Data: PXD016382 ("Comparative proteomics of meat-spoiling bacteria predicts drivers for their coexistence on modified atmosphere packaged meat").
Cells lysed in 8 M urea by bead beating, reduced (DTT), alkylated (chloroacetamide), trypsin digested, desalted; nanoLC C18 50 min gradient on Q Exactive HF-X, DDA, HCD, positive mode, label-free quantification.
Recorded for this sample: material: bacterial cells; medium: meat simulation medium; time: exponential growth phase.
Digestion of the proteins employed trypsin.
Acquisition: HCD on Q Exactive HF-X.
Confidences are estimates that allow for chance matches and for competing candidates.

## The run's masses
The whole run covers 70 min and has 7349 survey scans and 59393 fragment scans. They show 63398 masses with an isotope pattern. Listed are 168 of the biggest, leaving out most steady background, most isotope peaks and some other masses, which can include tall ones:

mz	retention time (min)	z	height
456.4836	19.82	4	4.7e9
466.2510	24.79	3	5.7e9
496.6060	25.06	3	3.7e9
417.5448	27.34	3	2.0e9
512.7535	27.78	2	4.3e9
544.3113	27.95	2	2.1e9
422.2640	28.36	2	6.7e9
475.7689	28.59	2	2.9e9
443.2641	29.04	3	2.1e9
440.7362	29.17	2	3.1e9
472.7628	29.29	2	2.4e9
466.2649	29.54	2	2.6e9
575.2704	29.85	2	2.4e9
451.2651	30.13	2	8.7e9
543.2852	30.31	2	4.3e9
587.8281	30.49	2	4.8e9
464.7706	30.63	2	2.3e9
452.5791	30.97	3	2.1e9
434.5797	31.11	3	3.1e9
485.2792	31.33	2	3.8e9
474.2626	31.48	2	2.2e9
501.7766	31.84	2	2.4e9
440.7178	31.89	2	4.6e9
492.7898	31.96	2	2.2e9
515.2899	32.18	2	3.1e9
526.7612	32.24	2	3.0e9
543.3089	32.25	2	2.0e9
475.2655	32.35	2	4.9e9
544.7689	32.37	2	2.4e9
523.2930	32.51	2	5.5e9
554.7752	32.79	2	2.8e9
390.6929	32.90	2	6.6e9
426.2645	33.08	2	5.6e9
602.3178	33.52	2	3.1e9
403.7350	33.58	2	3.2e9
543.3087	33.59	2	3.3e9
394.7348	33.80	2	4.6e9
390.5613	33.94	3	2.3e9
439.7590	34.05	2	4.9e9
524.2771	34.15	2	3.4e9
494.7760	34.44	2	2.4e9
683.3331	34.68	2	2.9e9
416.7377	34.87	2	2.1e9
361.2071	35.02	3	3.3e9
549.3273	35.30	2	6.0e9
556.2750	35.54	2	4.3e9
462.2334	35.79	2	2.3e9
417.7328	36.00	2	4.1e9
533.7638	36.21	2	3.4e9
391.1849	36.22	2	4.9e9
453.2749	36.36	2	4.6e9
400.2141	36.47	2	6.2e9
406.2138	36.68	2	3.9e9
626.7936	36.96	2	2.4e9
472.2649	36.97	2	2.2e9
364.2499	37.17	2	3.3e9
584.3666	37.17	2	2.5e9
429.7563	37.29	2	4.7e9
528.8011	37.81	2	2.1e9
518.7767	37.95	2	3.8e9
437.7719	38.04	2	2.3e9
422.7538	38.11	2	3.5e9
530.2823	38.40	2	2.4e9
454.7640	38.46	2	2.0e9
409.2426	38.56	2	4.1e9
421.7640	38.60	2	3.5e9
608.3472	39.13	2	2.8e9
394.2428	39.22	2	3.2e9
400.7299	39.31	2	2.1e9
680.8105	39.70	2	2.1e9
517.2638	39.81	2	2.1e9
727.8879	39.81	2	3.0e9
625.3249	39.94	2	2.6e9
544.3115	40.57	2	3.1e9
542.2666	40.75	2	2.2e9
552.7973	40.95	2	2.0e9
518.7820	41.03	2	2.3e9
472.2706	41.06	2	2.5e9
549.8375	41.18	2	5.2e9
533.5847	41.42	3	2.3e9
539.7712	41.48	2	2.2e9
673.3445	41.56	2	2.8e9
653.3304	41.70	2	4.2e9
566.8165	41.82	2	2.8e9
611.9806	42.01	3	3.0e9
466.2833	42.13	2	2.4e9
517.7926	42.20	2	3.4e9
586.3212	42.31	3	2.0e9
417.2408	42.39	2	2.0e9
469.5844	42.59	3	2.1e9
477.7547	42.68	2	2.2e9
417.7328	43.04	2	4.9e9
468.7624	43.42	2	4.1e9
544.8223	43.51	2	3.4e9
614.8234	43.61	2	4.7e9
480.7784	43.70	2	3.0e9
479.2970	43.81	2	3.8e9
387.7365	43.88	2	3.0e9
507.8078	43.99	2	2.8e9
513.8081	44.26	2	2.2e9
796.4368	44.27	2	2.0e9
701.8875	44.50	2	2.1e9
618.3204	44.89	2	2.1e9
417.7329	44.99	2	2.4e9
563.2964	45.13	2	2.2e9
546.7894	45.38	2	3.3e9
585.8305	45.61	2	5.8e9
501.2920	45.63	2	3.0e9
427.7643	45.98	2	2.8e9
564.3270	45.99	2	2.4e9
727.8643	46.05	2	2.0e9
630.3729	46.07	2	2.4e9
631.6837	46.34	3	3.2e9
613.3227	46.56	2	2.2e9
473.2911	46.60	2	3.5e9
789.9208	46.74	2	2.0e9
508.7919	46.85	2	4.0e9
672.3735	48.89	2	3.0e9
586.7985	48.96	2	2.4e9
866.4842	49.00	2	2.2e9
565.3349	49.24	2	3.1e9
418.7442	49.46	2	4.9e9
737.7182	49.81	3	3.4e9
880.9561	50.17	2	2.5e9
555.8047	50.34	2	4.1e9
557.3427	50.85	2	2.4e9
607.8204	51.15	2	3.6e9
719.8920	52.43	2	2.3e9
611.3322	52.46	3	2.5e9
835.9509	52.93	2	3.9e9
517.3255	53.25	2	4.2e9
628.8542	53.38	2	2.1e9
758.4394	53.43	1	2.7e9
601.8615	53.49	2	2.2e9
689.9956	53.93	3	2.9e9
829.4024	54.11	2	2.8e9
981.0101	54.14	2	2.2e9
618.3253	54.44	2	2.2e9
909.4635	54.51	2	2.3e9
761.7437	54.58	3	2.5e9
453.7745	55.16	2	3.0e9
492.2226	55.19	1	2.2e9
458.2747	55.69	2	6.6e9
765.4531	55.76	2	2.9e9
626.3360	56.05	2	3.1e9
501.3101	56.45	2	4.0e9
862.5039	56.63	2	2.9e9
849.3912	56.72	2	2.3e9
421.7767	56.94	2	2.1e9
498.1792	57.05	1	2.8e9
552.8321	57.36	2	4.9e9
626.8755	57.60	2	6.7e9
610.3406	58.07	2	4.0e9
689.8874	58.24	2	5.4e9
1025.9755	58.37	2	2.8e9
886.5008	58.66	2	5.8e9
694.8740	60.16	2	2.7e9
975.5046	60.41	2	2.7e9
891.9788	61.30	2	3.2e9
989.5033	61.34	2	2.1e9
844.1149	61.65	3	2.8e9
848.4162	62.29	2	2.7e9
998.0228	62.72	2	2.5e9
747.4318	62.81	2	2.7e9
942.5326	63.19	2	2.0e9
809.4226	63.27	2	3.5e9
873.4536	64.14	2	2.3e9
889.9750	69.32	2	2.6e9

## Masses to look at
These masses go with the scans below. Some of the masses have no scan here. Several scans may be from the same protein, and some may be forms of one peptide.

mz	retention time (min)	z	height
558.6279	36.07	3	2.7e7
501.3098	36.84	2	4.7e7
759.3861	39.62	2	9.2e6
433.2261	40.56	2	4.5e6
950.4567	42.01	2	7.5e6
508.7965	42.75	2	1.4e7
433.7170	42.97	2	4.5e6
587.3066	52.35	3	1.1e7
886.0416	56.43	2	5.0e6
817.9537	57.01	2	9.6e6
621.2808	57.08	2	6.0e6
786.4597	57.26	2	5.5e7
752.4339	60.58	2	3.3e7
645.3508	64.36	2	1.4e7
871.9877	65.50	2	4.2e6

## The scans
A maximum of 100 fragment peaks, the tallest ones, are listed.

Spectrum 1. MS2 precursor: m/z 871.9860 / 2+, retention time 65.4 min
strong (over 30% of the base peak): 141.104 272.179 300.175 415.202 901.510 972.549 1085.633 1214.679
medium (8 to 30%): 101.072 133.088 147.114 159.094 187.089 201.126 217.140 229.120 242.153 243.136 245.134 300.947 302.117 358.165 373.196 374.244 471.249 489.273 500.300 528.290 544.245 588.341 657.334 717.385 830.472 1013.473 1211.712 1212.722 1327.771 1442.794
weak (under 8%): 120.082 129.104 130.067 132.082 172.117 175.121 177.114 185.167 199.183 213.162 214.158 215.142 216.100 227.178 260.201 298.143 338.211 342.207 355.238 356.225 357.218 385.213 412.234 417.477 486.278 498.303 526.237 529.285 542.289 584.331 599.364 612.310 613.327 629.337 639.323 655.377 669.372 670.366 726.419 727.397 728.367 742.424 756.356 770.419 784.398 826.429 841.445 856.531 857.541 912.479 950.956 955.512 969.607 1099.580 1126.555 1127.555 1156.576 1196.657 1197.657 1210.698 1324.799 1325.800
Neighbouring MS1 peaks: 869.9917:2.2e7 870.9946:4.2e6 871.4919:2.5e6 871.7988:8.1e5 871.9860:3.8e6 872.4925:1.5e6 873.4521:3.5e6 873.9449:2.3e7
Assignments: b3 (415.202), y9 (972.549), b2 (300.175), y11 (1214.679), a2 (272.179), y8 (901.510), y10 (1085.633), y13 (1442.794), y6 (717.385), y7 (830.472), int. WD (302.117), y5 (588.341), b5 (657.334), y4 (489.273), int. WDIE (544.245), W immonium (159.094), int. DIEI (471.249), int. DIE (358.165), y3 (374.244), int. DI (229.120), int. DI-CO (201.126), int. IE (243.136), y12 (1327.771), b4 (528.290), y1 (147.114), int. EIAA (385.213), y1-H2O (129.104), int. IEI (356.225), b6 (770.419), y3-NH3 (357.218), y11-NH3 (1197.657), y11-H2O (1196.657), a6 (742.424), a5 (629.337), int. LEV (342.207), b5-H2O (639.323), int. IE-CO (215.142), y12-H2O(2+) (655.377), y9-NH3 (955.512), int. IEI-H2O (338.211), y2 (260.201)
Best match: LWDIEIAALEVDNLK via the M+1 peak - 99%
Protein: YqgQ family protein (C122C_0357, A0A9Q3SXQ8)

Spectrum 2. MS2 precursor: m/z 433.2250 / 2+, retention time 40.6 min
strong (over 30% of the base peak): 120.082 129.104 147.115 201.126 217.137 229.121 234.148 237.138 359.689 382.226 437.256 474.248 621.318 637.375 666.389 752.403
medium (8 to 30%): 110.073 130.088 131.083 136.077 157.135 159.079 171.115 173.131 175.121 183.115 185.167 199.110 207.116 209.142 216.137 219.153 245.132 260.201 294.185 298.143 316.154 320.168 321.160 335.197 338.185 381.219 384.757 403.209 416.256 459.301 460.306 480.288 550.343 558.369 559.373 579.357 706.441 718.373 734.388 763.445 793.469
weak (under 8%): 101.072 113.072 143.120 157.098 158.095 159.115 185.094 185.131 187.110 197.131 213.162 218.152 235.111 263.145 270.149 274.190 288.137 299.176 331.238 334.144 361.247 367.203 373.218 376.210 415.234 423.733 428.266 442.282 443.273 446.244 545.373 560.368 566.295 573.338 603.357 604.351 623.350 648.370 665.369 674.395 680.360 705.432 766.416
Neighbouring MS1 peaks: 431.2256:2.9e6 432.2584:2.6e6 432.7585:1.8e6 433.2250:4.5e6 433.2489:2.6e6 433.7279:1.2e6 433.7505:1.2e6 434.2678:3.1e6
Assignments: F immonium (120.082), y6 (621.318), y5 (474.248), y7(2+) (359.689), a2 (217.137), y1 (175.121), y4 (403.209), b2 (245.132), y7 (718.373), y1-NH3 (158.095)
Best match: FPFAGNGR - 99%
Protein: Dihydrolipoyl dehydrogenase (lpdA, A0A9Q3SX61)

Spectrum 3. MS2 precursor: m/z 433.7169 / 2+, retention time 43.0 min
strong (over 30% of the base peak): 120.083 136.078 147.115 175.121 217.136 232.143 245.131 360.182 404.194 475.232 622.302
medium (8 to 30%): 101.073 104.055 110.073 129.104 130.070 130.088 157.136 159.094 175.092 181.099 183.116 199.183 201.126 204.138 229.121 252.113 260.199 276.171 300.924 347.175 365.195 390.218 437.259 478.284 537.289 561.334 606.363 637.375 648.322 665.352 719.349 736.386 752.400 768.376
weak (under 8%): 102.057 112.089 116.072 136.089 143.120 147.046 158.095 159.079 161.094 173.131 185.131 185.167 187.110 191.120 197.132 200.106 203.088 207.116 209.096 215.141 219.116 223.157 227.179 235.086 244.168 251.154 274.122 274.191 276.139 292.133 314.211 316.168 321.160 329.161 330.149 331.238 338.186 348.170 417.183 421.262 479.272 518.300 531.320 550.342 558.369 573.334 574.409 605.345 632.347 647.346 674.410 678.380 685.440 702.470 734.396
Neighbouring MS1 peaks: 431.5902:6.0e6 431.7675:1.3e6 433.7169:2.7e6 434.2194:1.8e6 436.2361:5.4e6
Relative to scan 2, this peptide measures about 0.98 Da heavier. The peaks in common include that scan's b2 and y1. Moved by the same mass, divided by the ion's charge: scan 2's y4 to 404.194, y5 to 475.232, y6 to 622.302, y7 to 719.349, y7(2+) to 360.182.
Assignments: F immonium (120.083), y6 (622.302), y5 (475.232), a2 (217.136), y7(2+) (360.182), y2 (232.143), b2 (245.131), y4 (404.194), y1 (175.121), y7 (719.349), y3 (347.175), int. PFA (316.168), int. FA-CO (191.120), y1-NH3 (158.095), y3-NH3 (330.149), y3-H2O (329.161), R-NH3 immonium (112.089), int. FAG (276.139), int. FA (219.116)
Best match: FPFAGN(+0.98)GR - 99%
Protein: Dihydrolipoyl dehydrogenase (lpdA, A0A9Q3SX61)

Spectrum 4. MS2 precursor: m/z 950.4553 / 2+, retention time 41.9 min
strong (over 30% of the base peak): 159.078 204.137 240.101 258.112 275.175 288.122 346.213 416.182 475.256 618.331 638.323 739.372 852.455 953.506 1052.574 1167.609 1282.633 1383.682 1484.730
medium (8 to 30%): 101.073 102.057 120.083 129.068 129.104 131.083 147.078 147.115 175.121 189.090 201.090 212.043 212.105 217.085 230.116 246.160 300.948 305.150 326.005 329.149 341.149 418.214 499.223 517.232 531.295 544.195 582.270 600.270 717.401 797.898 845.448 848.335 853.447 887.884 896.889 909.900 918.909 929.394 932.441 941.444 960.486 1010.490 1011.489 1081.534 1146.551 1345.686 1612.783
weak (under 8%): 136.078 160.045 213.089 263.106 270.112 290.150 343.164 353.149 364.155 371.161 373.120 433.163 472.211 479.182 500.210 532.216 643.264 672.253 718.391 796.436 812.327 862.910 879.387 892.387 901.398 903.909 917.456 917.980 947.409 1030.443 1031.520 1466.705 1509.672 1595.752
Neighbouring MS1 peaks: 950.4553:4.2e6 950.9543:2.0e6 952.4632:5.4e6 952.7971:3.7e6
Assignments: y9 (953.506), y13 (1383.682), y7 (739.372), y14 (1484.730), y12 (1282.633), b2 (159.078), y4 (346.213), b3 (288.122), y6 (638.323), int. EQ (258.112), y2 (204.137), int. EQ-H2O (240.101), y8 (852.455), y11 (1167.609), b4 (416.182), y3 (275.175), y5 (475.256), y10 (1052.574), int. TD (217.085), b5 (517.232), a2 (131.083), y15-H2O(2+) (797.898), b5-H2O (499.223), b6-H2O (600.270), int. QT (230.116), y1-H2O (129.104), int. QT-H2O (212.105), parent-H2O(2+) (941.444), y1 (147.115), Q immonium (101.073), E immonium (102.057), int. TD-CO (189.090), int. AEQ (329.149), int. AG (129.068), int. AE (201.090), b8 (848.335), b9-H2O (929.394), y15 (1612.783), int. TTDD (433.163), b3-H2O (270.112), b9 (947.409), b5-NH3 (500.210), y16-NH3(2+) (862.910), y15-NH3 (1595.752), b10-H2O (1030.443), int. YEA (364.155), Y immonium (136.078)
Best match: SAEQTTDDVTLTYEAAGK - 99%
Protein: Dihydrolipoyl dehydrogenase (lpdA, A0A9Q3SX61)

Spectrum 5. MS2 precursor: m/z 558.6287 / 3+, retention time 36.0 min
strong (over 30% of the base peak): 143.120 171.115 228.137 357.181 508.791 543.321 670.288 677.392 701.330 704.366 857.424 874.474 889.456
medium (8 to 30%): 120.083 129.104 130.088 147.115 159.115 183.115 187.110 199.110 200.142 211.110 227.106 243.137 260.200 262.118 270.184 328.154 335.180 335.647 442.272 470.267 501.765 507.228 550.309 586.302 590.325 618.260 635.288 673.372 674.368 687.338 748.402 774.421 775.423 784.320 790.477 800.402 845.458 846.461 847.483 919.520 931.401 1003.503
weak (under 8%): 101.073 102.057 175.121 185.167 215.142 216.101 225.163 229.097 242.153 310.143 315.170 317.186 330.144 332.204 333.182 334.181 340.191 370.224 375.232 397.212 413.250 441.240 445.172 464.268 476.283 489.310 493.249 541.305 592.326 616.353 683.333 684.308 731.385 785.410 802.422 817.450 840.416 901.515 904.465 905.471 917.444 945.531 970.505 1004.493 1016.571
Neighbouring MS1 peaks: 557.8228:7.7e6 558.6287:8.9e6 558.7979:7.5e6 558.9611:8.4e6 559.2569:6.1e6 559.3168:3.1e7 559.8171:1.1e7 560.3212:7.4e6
Assignments: b6 (701.330), b8 (857.424), y6 (704.366), y8 (874.474), y1 (147.115), b2-NH3(2+) (120.083), y2 (260.200), int. VGL (270.184), y1-H2O (129.104), y5 (590.325), b5 (586.302), b7 (800.402), y1-NH3 (130.088), y6-NH3 (687.338), y7 (817.450), int. NNTD (445.172), b3 (370.224), y3 (375.232), b9 (970.505), int. NNT (330.144), b6-NH3 (684.308)
Best match: RVNTDDVGLNNTDIK - 99%
Protein: Dihydrolipoyl dehydrogenase (lpdA, A0A9Q3SX61)
Likely also present: INSQMPLADK, charge 2, m/z 558.80; its peaks: b2 (228.137), b3 (315.170), y3 (333.182), y5 (543.321), y6 (674.368), y7 (802.422), y8 (889.456), y9 (1003.503)

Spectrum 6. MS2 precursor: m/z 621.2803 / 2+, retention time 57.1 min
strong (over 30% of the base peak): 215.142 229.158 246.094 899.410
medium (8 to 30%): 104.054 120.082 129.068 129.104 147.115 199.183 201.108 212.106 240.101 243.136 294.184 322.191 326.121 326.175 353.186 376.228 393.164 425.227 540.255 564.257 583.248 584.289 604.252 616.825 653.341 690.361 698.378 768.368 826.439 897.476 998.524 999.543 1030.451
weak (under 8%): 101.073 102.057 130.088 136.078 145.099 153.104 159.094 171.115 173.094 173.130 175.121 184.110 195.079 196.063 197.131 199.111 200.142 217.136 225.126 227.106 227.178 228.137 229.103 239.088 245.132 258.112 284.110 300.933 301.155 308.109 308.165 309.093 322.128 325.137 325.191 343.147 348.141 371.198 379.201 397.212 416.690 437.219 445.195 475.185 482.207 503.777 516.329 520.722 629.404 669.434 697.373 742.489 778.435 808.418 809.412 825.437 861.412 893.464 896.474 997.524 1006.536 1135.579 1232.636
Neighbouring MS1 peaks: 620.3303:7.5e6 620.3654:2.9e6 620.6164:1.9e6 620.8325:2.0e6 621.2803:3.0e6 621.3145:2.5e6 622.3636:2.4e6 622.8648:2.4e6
Assignments: y7 (899.410), F immonium (120.082), y6 (768.368), M immonium (104.054), y1 (147.115), y1-H2O (129.104), y8 (1030.451), y9(2+) (564.257), b2 (212.106), y2 (294.184), y5 (653.341), b3-NH3 (326.121), y3 (425.227), y4 (540.255), y1-NH3 (130.088), b3 (343.147), a2 (184.110), b2-NH3 (195.079), b3-H2O (325.137)
Best match: NPMMDLS(+27.99)MFK - 90%
Protein: MFS transporter (C122C_1174, A0A9Q3SYR8)

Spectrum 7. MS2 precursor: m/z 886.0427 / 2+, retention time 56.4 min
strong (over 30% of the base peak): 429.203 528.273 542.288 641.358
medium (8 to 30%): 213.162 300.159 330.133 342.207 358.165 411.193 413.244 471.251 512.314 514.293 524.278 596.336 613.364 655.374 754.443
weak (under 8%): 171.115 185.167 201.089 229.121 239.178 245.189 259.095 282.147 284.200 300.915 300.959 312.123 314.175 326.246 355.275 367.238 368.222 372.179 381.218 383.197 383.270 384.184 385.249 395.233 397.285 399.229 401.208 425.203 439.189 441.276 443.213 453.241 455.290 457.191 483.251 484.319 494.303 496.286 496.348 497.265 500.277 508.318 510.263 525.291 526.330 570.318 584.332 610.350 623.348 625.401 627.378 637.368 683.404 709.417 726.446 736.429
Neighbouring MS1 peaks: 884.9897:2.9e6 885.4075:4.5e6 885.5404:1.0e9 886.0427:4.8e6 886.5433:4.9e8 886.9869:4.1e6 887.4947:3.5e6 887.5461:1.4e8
Assignments: no ion series assigned
Best match: no confident match

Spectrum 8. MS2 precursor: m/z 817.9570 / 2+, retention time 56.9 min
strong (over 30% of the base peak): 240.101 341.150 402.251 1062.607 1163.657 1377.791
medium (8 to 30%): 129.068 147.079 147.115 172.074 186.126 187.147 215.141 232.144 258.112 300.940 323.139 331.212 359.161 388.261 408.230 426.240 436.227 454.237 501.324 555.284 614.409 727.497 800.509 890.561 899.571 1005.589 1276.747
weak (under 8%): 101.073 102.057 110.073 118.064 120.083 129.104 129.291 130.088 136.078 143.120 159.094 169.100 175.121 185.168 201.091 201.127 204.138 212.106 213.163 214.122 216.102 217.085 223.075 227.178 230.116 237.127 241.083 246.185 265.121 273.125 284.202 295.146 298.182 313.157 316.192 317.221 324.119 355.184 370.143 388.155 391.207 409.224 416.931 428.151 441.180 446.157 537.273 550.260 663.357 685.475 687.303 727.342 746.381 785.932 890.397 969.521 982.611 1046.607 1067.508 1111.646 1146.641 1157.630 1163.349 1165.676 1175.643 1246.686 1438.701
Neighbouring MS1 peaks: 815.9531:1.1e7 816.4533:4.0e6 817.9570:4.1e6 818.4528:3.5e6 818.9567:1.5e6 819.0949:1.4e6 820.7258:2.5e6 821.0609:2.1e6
Assignments: y11 (1163.657), y10 (1062.607), b3-H2O (341.150), y4 (402.251), b2-H2O (240.101), y13 (1377.791), b2 (258.112), y2 (232.144), b3 (359.161), y12 (1276.747), y8 (890.561), y6 (614.409), y5 (501.324), int. TI-CO (187.147), b4-H2O (454.237), y7 (727.497), y9 (1005.589), b5-H2O (555.284), y3 (331.212), int. TI (215.141), a1 (102.057), b2-NH3 (241.083), y1 (175.121), int. TIT (316.192), int. LV (213.163), int. TIT-H2O (298.182), Y immonium (136.078), int. LV-CO (185.168), b8-H2O (890.397), Q immonium (101.073), y11-NH3 (1146.641), int. LVA (284.202), b7-H2O (727.342), int. LL (227.178), a2 (230.116)
Best match: EQTITGDYLLVAVGR - 90%
Protein: Dihydrolipoyl dehydrogenase (lpdA, A0A9Q3SX61)
Likely also present: GNTDAEM(+15.99)VDALIAAVK, charge 2, m/z 817.42; its peaks: y1 (147.115), b2 (172.074), y2 (246.185), b3 (273.125), y3 (317.221), b4 (388.155), y4 (388.261), y9 (899.571), y10 (1046.607), y11 (1175.643), y12 (1246.686)

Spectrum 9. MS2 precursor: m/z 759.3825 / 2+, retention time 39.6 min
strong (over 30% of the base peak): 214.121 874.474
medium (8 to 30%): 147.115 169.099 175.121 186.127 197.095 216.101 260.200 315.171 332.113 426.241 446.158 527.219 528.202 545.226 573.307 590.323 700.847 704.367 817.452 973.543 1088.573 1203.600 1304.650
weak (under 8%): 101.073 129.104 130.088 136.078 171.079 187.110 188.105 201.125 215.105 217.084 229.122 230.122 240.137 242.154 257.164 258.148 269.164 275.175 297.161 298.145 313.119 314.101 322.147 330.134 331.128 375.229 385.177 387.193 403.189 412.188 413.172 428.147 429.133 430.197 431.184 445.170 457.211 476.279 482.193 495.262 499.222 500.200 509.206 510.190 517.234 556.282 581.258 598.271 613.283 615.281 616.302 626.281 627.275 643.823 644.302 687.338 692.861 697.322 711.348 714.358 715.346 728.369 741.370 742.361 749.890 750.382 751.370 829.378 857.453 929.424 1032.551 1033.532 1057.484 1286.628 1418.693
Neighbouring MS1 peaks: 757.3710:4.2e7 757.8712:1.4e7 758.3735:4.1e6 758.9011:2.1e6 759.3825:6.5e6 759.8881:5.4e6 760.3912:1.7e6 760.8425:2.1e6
Compared with scan 5, this peptide measures about 156.11 Da lighter. Recurring here: that scan's y1, y2, y3, y5, y6, y7 and y8. Moved by the same mass: scan 5's b5 to 430.197 (b4 here), b6 to 545.226 (b5 here), b7 to 644.302 (b6 here).
Assignments: y8 (874.474), b2 (214.121), y6 (704.367), y12 (1304.650), y9 (973.543), y10 (1088.573), y11 (1203.600), y1 (147.115), b2-NH3 (197.095), y2 (260.200), b5 (545.226), b5-H2O (527.219), int. TDD (332.113), int. NT (216.101), y7 (817.452), int. NTDD (446.158), b5-NH3 (528.202), b3 (315.171), y5 (590.323), y13-H2O(2+) (700.847), a2 (186.127), b6-NH3 (627.275), parent-H2O(2+) (750.382), y3 (375.229), y1-H2O (129.104), y4 (476.279), y1-NH3 (130.088), b6-H2O (626.281), int. TDD-H2O (314.101), b4 (430.197), b4-NH3 (413.172), y8-NH3 (857.453), int. DI (229.122), b6 (644.302), a6 (616.302), int. NTD (331.128), int. TDDV (431.184), y6-NH3 (687.338), a5 (517.234), int. NT-CO (188.105), y12-H2O(2+) (643.823), y13 (1418.693), int. NNTD (445.170), int. TD (217.084), int. DI-CO (201.125), b3-H2O (297.161), int. DDV (330.134), y12-H2O (1286.628), int. DV (215.105), b4-H2O (412.188), int. NTD-H2O (313.119), int. DV-CO (187.110), b3-NH3 (298.145)
Best match: VNTDDVGLNNTDIK - 99%
Protein: Dihydrolipoyl dehydrogenase (lpdA, A0A9Q3SX61)

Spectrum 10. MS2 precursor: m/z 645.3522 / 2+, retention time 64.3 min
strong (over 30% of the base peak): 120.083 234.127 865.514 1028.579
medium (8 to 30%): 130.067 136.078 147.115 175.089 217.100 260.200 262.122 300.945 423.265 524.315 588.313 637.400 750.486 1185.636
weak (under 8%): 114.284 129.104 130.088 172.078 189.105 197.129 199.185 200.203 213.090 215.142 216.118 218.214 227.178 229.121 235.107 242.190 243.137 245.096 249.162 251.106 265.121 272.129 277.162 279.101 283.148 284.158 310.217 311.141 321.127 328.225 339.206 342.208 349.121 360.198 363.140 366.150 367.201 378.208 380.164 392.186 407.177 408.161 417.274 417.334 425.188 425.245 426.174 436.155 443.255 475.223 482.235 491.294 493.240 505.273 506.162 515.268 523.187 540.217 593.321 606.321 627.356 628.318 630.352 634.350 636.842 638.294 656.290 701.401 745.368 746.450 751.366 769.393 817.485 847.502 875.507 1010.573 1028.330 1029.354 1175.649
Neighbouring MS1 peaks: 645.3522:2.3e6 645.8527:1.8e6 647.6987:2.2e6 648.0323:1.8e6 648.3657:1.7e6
Assignments: a2 (234.127), y8 (1028.579), F immonium (120.083), y7 (865.514), b2 (262.122), Y immonium (136.078), y5 (637.400), y4 (524.315), y6 (750.486), y3 (423.265), y1 (147.115), y2 (260.200), b3 (425.188), int. FY-CO (283.148), y1-H2O (129.104), y1-NH3 (130.088), b2-NH3 (245.096), int. YDI (392.186), b3-H2O (407.177), int. LTY (378.208), b4 (540.217), int. FYD (426.174), b4-NH3 (523.187), b3-NH3 (408.161), y9 (1175.649), int. YD (279.101), int. DILT (443.255), int. ILTY (491.294), int. LTY-H2O (360.198), int. FY (311.141), int. LT (215.142), int. TY (265.121), int. ILT-H2O (310.217), int. DI (229.121), int. ILT (328.225), y7-H2O (847.502), parent-NH3(2+) (636.842), int. IL-CO (199.185), int. IL (227.178), int. DIL (342.208), y8-H2O (1010.573), y2-H2O (242.190), int. YDIL (505.273), int. YD-CO (251.106), int. LT-H2O (197.129)
Best match: NFYDILTYLK - 99%
Protein: YqgQ family protein (C122C_0357, A0A9Q3SXQ8)

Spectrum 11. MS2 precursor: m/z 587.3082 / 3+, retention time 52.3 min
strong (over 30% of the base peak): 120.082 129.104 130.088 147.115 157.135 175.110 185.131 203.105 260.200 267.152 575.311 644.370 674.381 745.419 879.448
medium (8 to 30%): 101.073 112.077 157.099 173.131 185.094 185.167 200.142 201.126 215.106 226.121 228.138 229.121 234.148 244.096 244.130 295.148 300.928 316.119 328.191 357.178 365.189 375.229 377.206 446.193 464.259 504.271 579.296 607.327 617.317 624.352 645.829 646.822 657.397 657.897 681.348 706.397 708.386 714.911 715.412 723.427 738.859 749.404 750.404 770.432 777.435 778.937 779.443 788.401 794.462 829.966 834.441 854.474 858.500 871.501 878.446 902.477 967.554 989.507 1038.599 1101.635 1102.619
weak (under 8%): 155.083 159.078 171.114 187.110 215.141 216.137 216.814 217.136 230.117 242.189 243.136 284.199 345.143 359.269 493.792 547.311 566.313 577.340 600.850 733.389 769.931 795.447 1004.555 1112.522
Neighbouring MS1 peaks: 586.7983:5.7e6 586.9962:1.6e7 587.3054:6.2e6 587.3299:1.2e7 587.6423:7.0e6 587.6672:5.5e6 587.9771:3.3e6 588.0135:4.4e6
Assignments: a2 (157.135), F immonium (120.082), y1-NH3 (130.088), y1-H2O (129.104), b2 (185.131), y1 (147.115), y12(2+) (645.829), y11(2+) (617.317), y14(2+) (738.859), y2 (234.148), int. LVD (328.191), y3 (365.189), y13(2+) (681.348), int. DAG (244.096), y9 (989.507), y4 (464.259), y8 (902.477), int. AGP (226.121), y15(2+) (788.401), y6 (708.386), b3 (284.199), y5 (577.340), y2-H2O (216.137)
Best match: ALVDAGPFSGHMIVMSK - 99%
Protein: MFS transporter (C122C_1174, A0A9Q3SYR8)

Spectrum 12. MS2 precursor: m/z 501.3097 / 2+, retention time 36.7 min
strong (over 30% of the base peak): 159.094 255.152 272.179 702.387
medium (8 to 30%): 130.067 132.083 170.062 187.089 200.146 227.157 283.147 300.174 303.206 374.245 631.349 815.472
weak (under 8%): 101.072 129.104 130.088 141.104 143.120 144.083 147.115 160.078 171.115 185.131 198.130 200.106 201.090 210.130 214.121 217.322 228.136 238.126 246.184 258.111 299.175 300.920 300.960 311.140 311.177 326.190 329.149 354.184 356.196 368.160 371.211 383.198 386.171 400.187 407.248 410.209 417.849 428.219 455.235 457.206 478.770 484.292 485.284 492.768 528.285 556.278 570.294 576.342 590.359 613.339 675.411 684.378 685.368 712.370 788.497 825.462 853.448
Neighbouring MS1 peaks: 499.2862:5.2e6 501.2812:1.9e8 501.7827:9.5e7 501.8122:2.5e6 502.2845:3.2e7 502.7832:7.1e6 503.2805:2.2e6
Assignments: y1 (147.115), y1-H2O (129.104), y1-NH3 (130.088), y7 (675.411), y6 (576.342), b3 (214.121), y8 (788.497)
Best match: GGVIVTSAVAK - 90%
Protein: Dihydrolipoyl dehydrogenase (lpdA, A0A9Q3SX61)
Likely also present: WIAEQAGVK, charge 2, m/z 501.28; its peaks: y2 (246.184), b2 (300.174), y3 (303.206), b3 (371.211), y4 (374.245), y6 (631.349), y7 (702.387), y8 (815.472)

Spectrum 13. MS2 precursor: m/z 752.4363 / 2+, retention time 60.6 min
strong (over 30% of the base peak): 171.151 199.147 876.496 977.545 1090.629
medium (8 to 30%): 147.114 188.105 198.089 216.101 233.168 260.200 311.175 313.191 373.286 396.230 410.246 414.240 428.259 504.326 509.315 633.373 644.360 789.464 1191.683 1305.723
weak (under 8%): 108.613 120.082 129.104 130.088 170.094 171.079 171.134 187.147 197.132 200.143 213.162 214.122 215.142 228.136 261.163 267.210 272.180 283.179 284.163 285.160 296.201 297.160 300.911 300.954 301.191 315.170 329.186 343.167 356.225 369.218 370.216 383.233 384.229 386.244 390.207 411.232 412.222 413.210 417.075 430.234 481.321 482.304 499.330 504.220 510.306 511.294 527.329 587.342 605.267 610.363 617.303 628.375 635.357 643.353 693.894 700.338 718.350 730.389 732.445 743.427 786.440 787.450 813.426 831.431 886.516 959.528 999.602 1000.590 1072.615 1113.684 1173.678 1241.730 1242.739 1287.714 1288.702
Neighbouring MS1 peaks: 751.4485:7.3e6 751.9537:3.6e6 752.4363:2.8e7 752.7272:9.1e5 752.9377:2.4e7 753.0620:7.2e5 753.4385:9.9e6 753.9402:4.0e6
Assignments: y9 (977.545), a2 (171.151), b2 (199.147), y8 (876.496), y10 (1090.629), y12 (1305.723), int. NT (216.101), y7 (789.464), b4 (414.240), b3 (313.191), b4-H2O (396.230), y11 (1191.683), y4 (504.326), int. NT-CO (188.105), y2 (260.200), y12-H2O(2+) (644.360), b5-H2O (509.315), y1 (147.114), int. NT-H2O (198.089), int. VNTL (428.259), y3 (373.286), int. NTL-H2O (311.175), y5 (633.373), int. VNT (315.170), int. NTL (329.186), int. VNT-H2O (297.160), a5 (499.330), y12-NH3 (1288.702), y12-H2O (1287.714), int. VN (214.122), int. TL (215.142), y11-H2O(2+) (587.342), b5 (527.329), y6 (732.445), y1-H2O (129.104), parent-H2O(2+) (743.427), y1-NH3 (130.088), int. TL-CO (187.147), a4 (386.244), y8-NH3(2+) (430.234), y13-H2O(2+) (693.894), y10-H2O (1072.615), y9-H2O (959.528), b6 (628.375), y11-H2O (1173.678), int. TL-H2O (197.132), b6-H2O (610.363)
Best match: VVNTLTSGVEMLLK - 99%
Protein: Dihydrolipoyl dehydrogenase (lpdA, A0A9Q3SX61)

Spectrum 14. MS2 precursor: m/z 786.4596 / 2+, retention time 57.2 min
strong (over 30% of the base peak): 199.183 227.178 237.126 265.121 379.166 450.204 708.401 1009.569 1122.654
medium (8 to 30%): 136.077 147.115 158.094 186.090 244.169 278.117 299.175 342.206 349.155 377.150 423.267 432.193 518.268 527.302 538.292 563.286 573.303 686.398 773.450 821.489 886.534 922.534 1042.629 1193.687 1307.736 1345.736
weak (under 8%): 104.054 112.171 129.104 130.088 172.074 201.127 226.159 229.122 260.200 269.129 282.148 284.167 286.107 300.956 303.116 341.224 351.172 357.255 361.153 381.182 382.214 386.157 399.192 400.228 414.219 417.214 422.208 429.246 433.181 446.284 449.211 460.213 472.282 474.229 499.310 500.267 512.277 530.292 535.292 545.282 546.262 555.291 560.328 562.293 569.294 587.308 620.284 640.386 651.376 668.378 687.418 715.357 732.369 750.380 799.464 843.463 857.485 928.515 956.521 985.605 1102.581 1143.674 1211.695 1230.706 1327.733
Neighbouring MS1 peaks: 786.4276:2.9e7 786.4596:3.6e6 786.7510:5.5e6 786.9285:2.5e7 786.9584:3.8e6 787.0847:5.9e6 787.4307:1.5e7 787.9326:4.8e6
Assignments: a2 (199.183), b2 (227.178), y2 (244.169), y13 (1345.736), y10 (1042.629), y8 (886.534), y7 (773.450), b3 (342.206), y1 (147.115), y12 (1230.706), y11 (1143.674), y1-H2O (129.104), b6 (587.308), b5-H2O (512.277), y4 (472.282), y9 (985.605), y3 (357.255), b5 (530.292), b6-H2O (569.294), y1-NH3 (130.088), y2-H2O (226.159), y13-H2O (1327.733), b8 (799.464)
Best match: IIDSTGVLSLTDIPK - 99%
Protein: Dihydrolipoyl dehydrogenase (lpdA, A0A9Q3SX61)
Likely also present: TYNAISTIGLDYLK, charge 2, m/z 786.43; its peaks: y2 (260.200), b2 (265.121), b3 (379.166), y3 (423.267), b4 (450.204), y4 (538.292), b5 (563.286), y5 (651.376), y6 (708.401), y7 (821.489), y8 (922.534), y9 (1009.569), y10 (1122.654), y11 (1193.687), y12 (1307.736)

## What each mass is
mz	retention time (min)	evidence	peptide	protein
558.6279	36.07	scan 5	RVNTDDVGLNNTDIK	lpdA
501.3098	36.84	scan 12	GGVIVTSAVAK	lpdA
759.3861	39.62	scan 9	VNTDDVGLNNTDIK	lpdA
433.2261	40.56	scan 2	FPFAGNGR	lpdA
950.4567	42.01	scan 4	SAEQTTDDVTLTYEAAGK	lpdA
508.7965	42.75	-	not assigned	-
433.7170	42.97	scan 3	FPFAGN(+0.98)GR	lpdA
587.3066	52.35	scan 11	ALVDAGPFSGHMIVMSK	MFS transporter (A0A9Q3SYR8)
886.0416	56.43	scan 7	not assigned	-
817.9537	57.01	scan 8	EQTITGDYLLVAVGR	lpdA
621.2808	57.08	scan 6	NPMMDLS(+27.99)MFK	MFS transporter (A0A9Q3SYR8)
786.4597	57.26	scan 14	IIDSTGVLSLTDIPK	lpdA
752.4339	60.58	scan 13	VVNTLTSGVEMLLK	lpdA
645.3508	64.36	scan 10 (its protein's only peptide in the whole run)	NFYDILTYLK	YqgQ family protein (A0A9Q3SXQ8) (rests on one peptide)
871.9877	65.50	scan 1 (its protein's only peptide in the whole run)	LWDIEIAALEVDNLK via the M+1 peak	YqgQ family protein (A0A9Q3SXQ8) (rests on one peptide)

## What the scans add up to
- Scans 1 and 10: 2 peptides of YqgQ family protein (C122C_0357, A0A9Q3SXQ8). These scans cover residues 3-12 and 24-38 of its 68 residues.
- Scans 2, 3, 4, 5, 8, 9, 12, 13 and 14: 8 peptides of Dihydrolipoyl dehydrogenase (lpdA, A0A9Q3SX61). These scans cover residues 96-109, 164-178, 232-290 and 382-389 of its 469 residues.
- Scans 6 and 11: 2 peptides of MFS transporter (C122C_1174, A0A9Q3SYR8). These scans cover residues 260-269 and 453-469 of its 523 residues.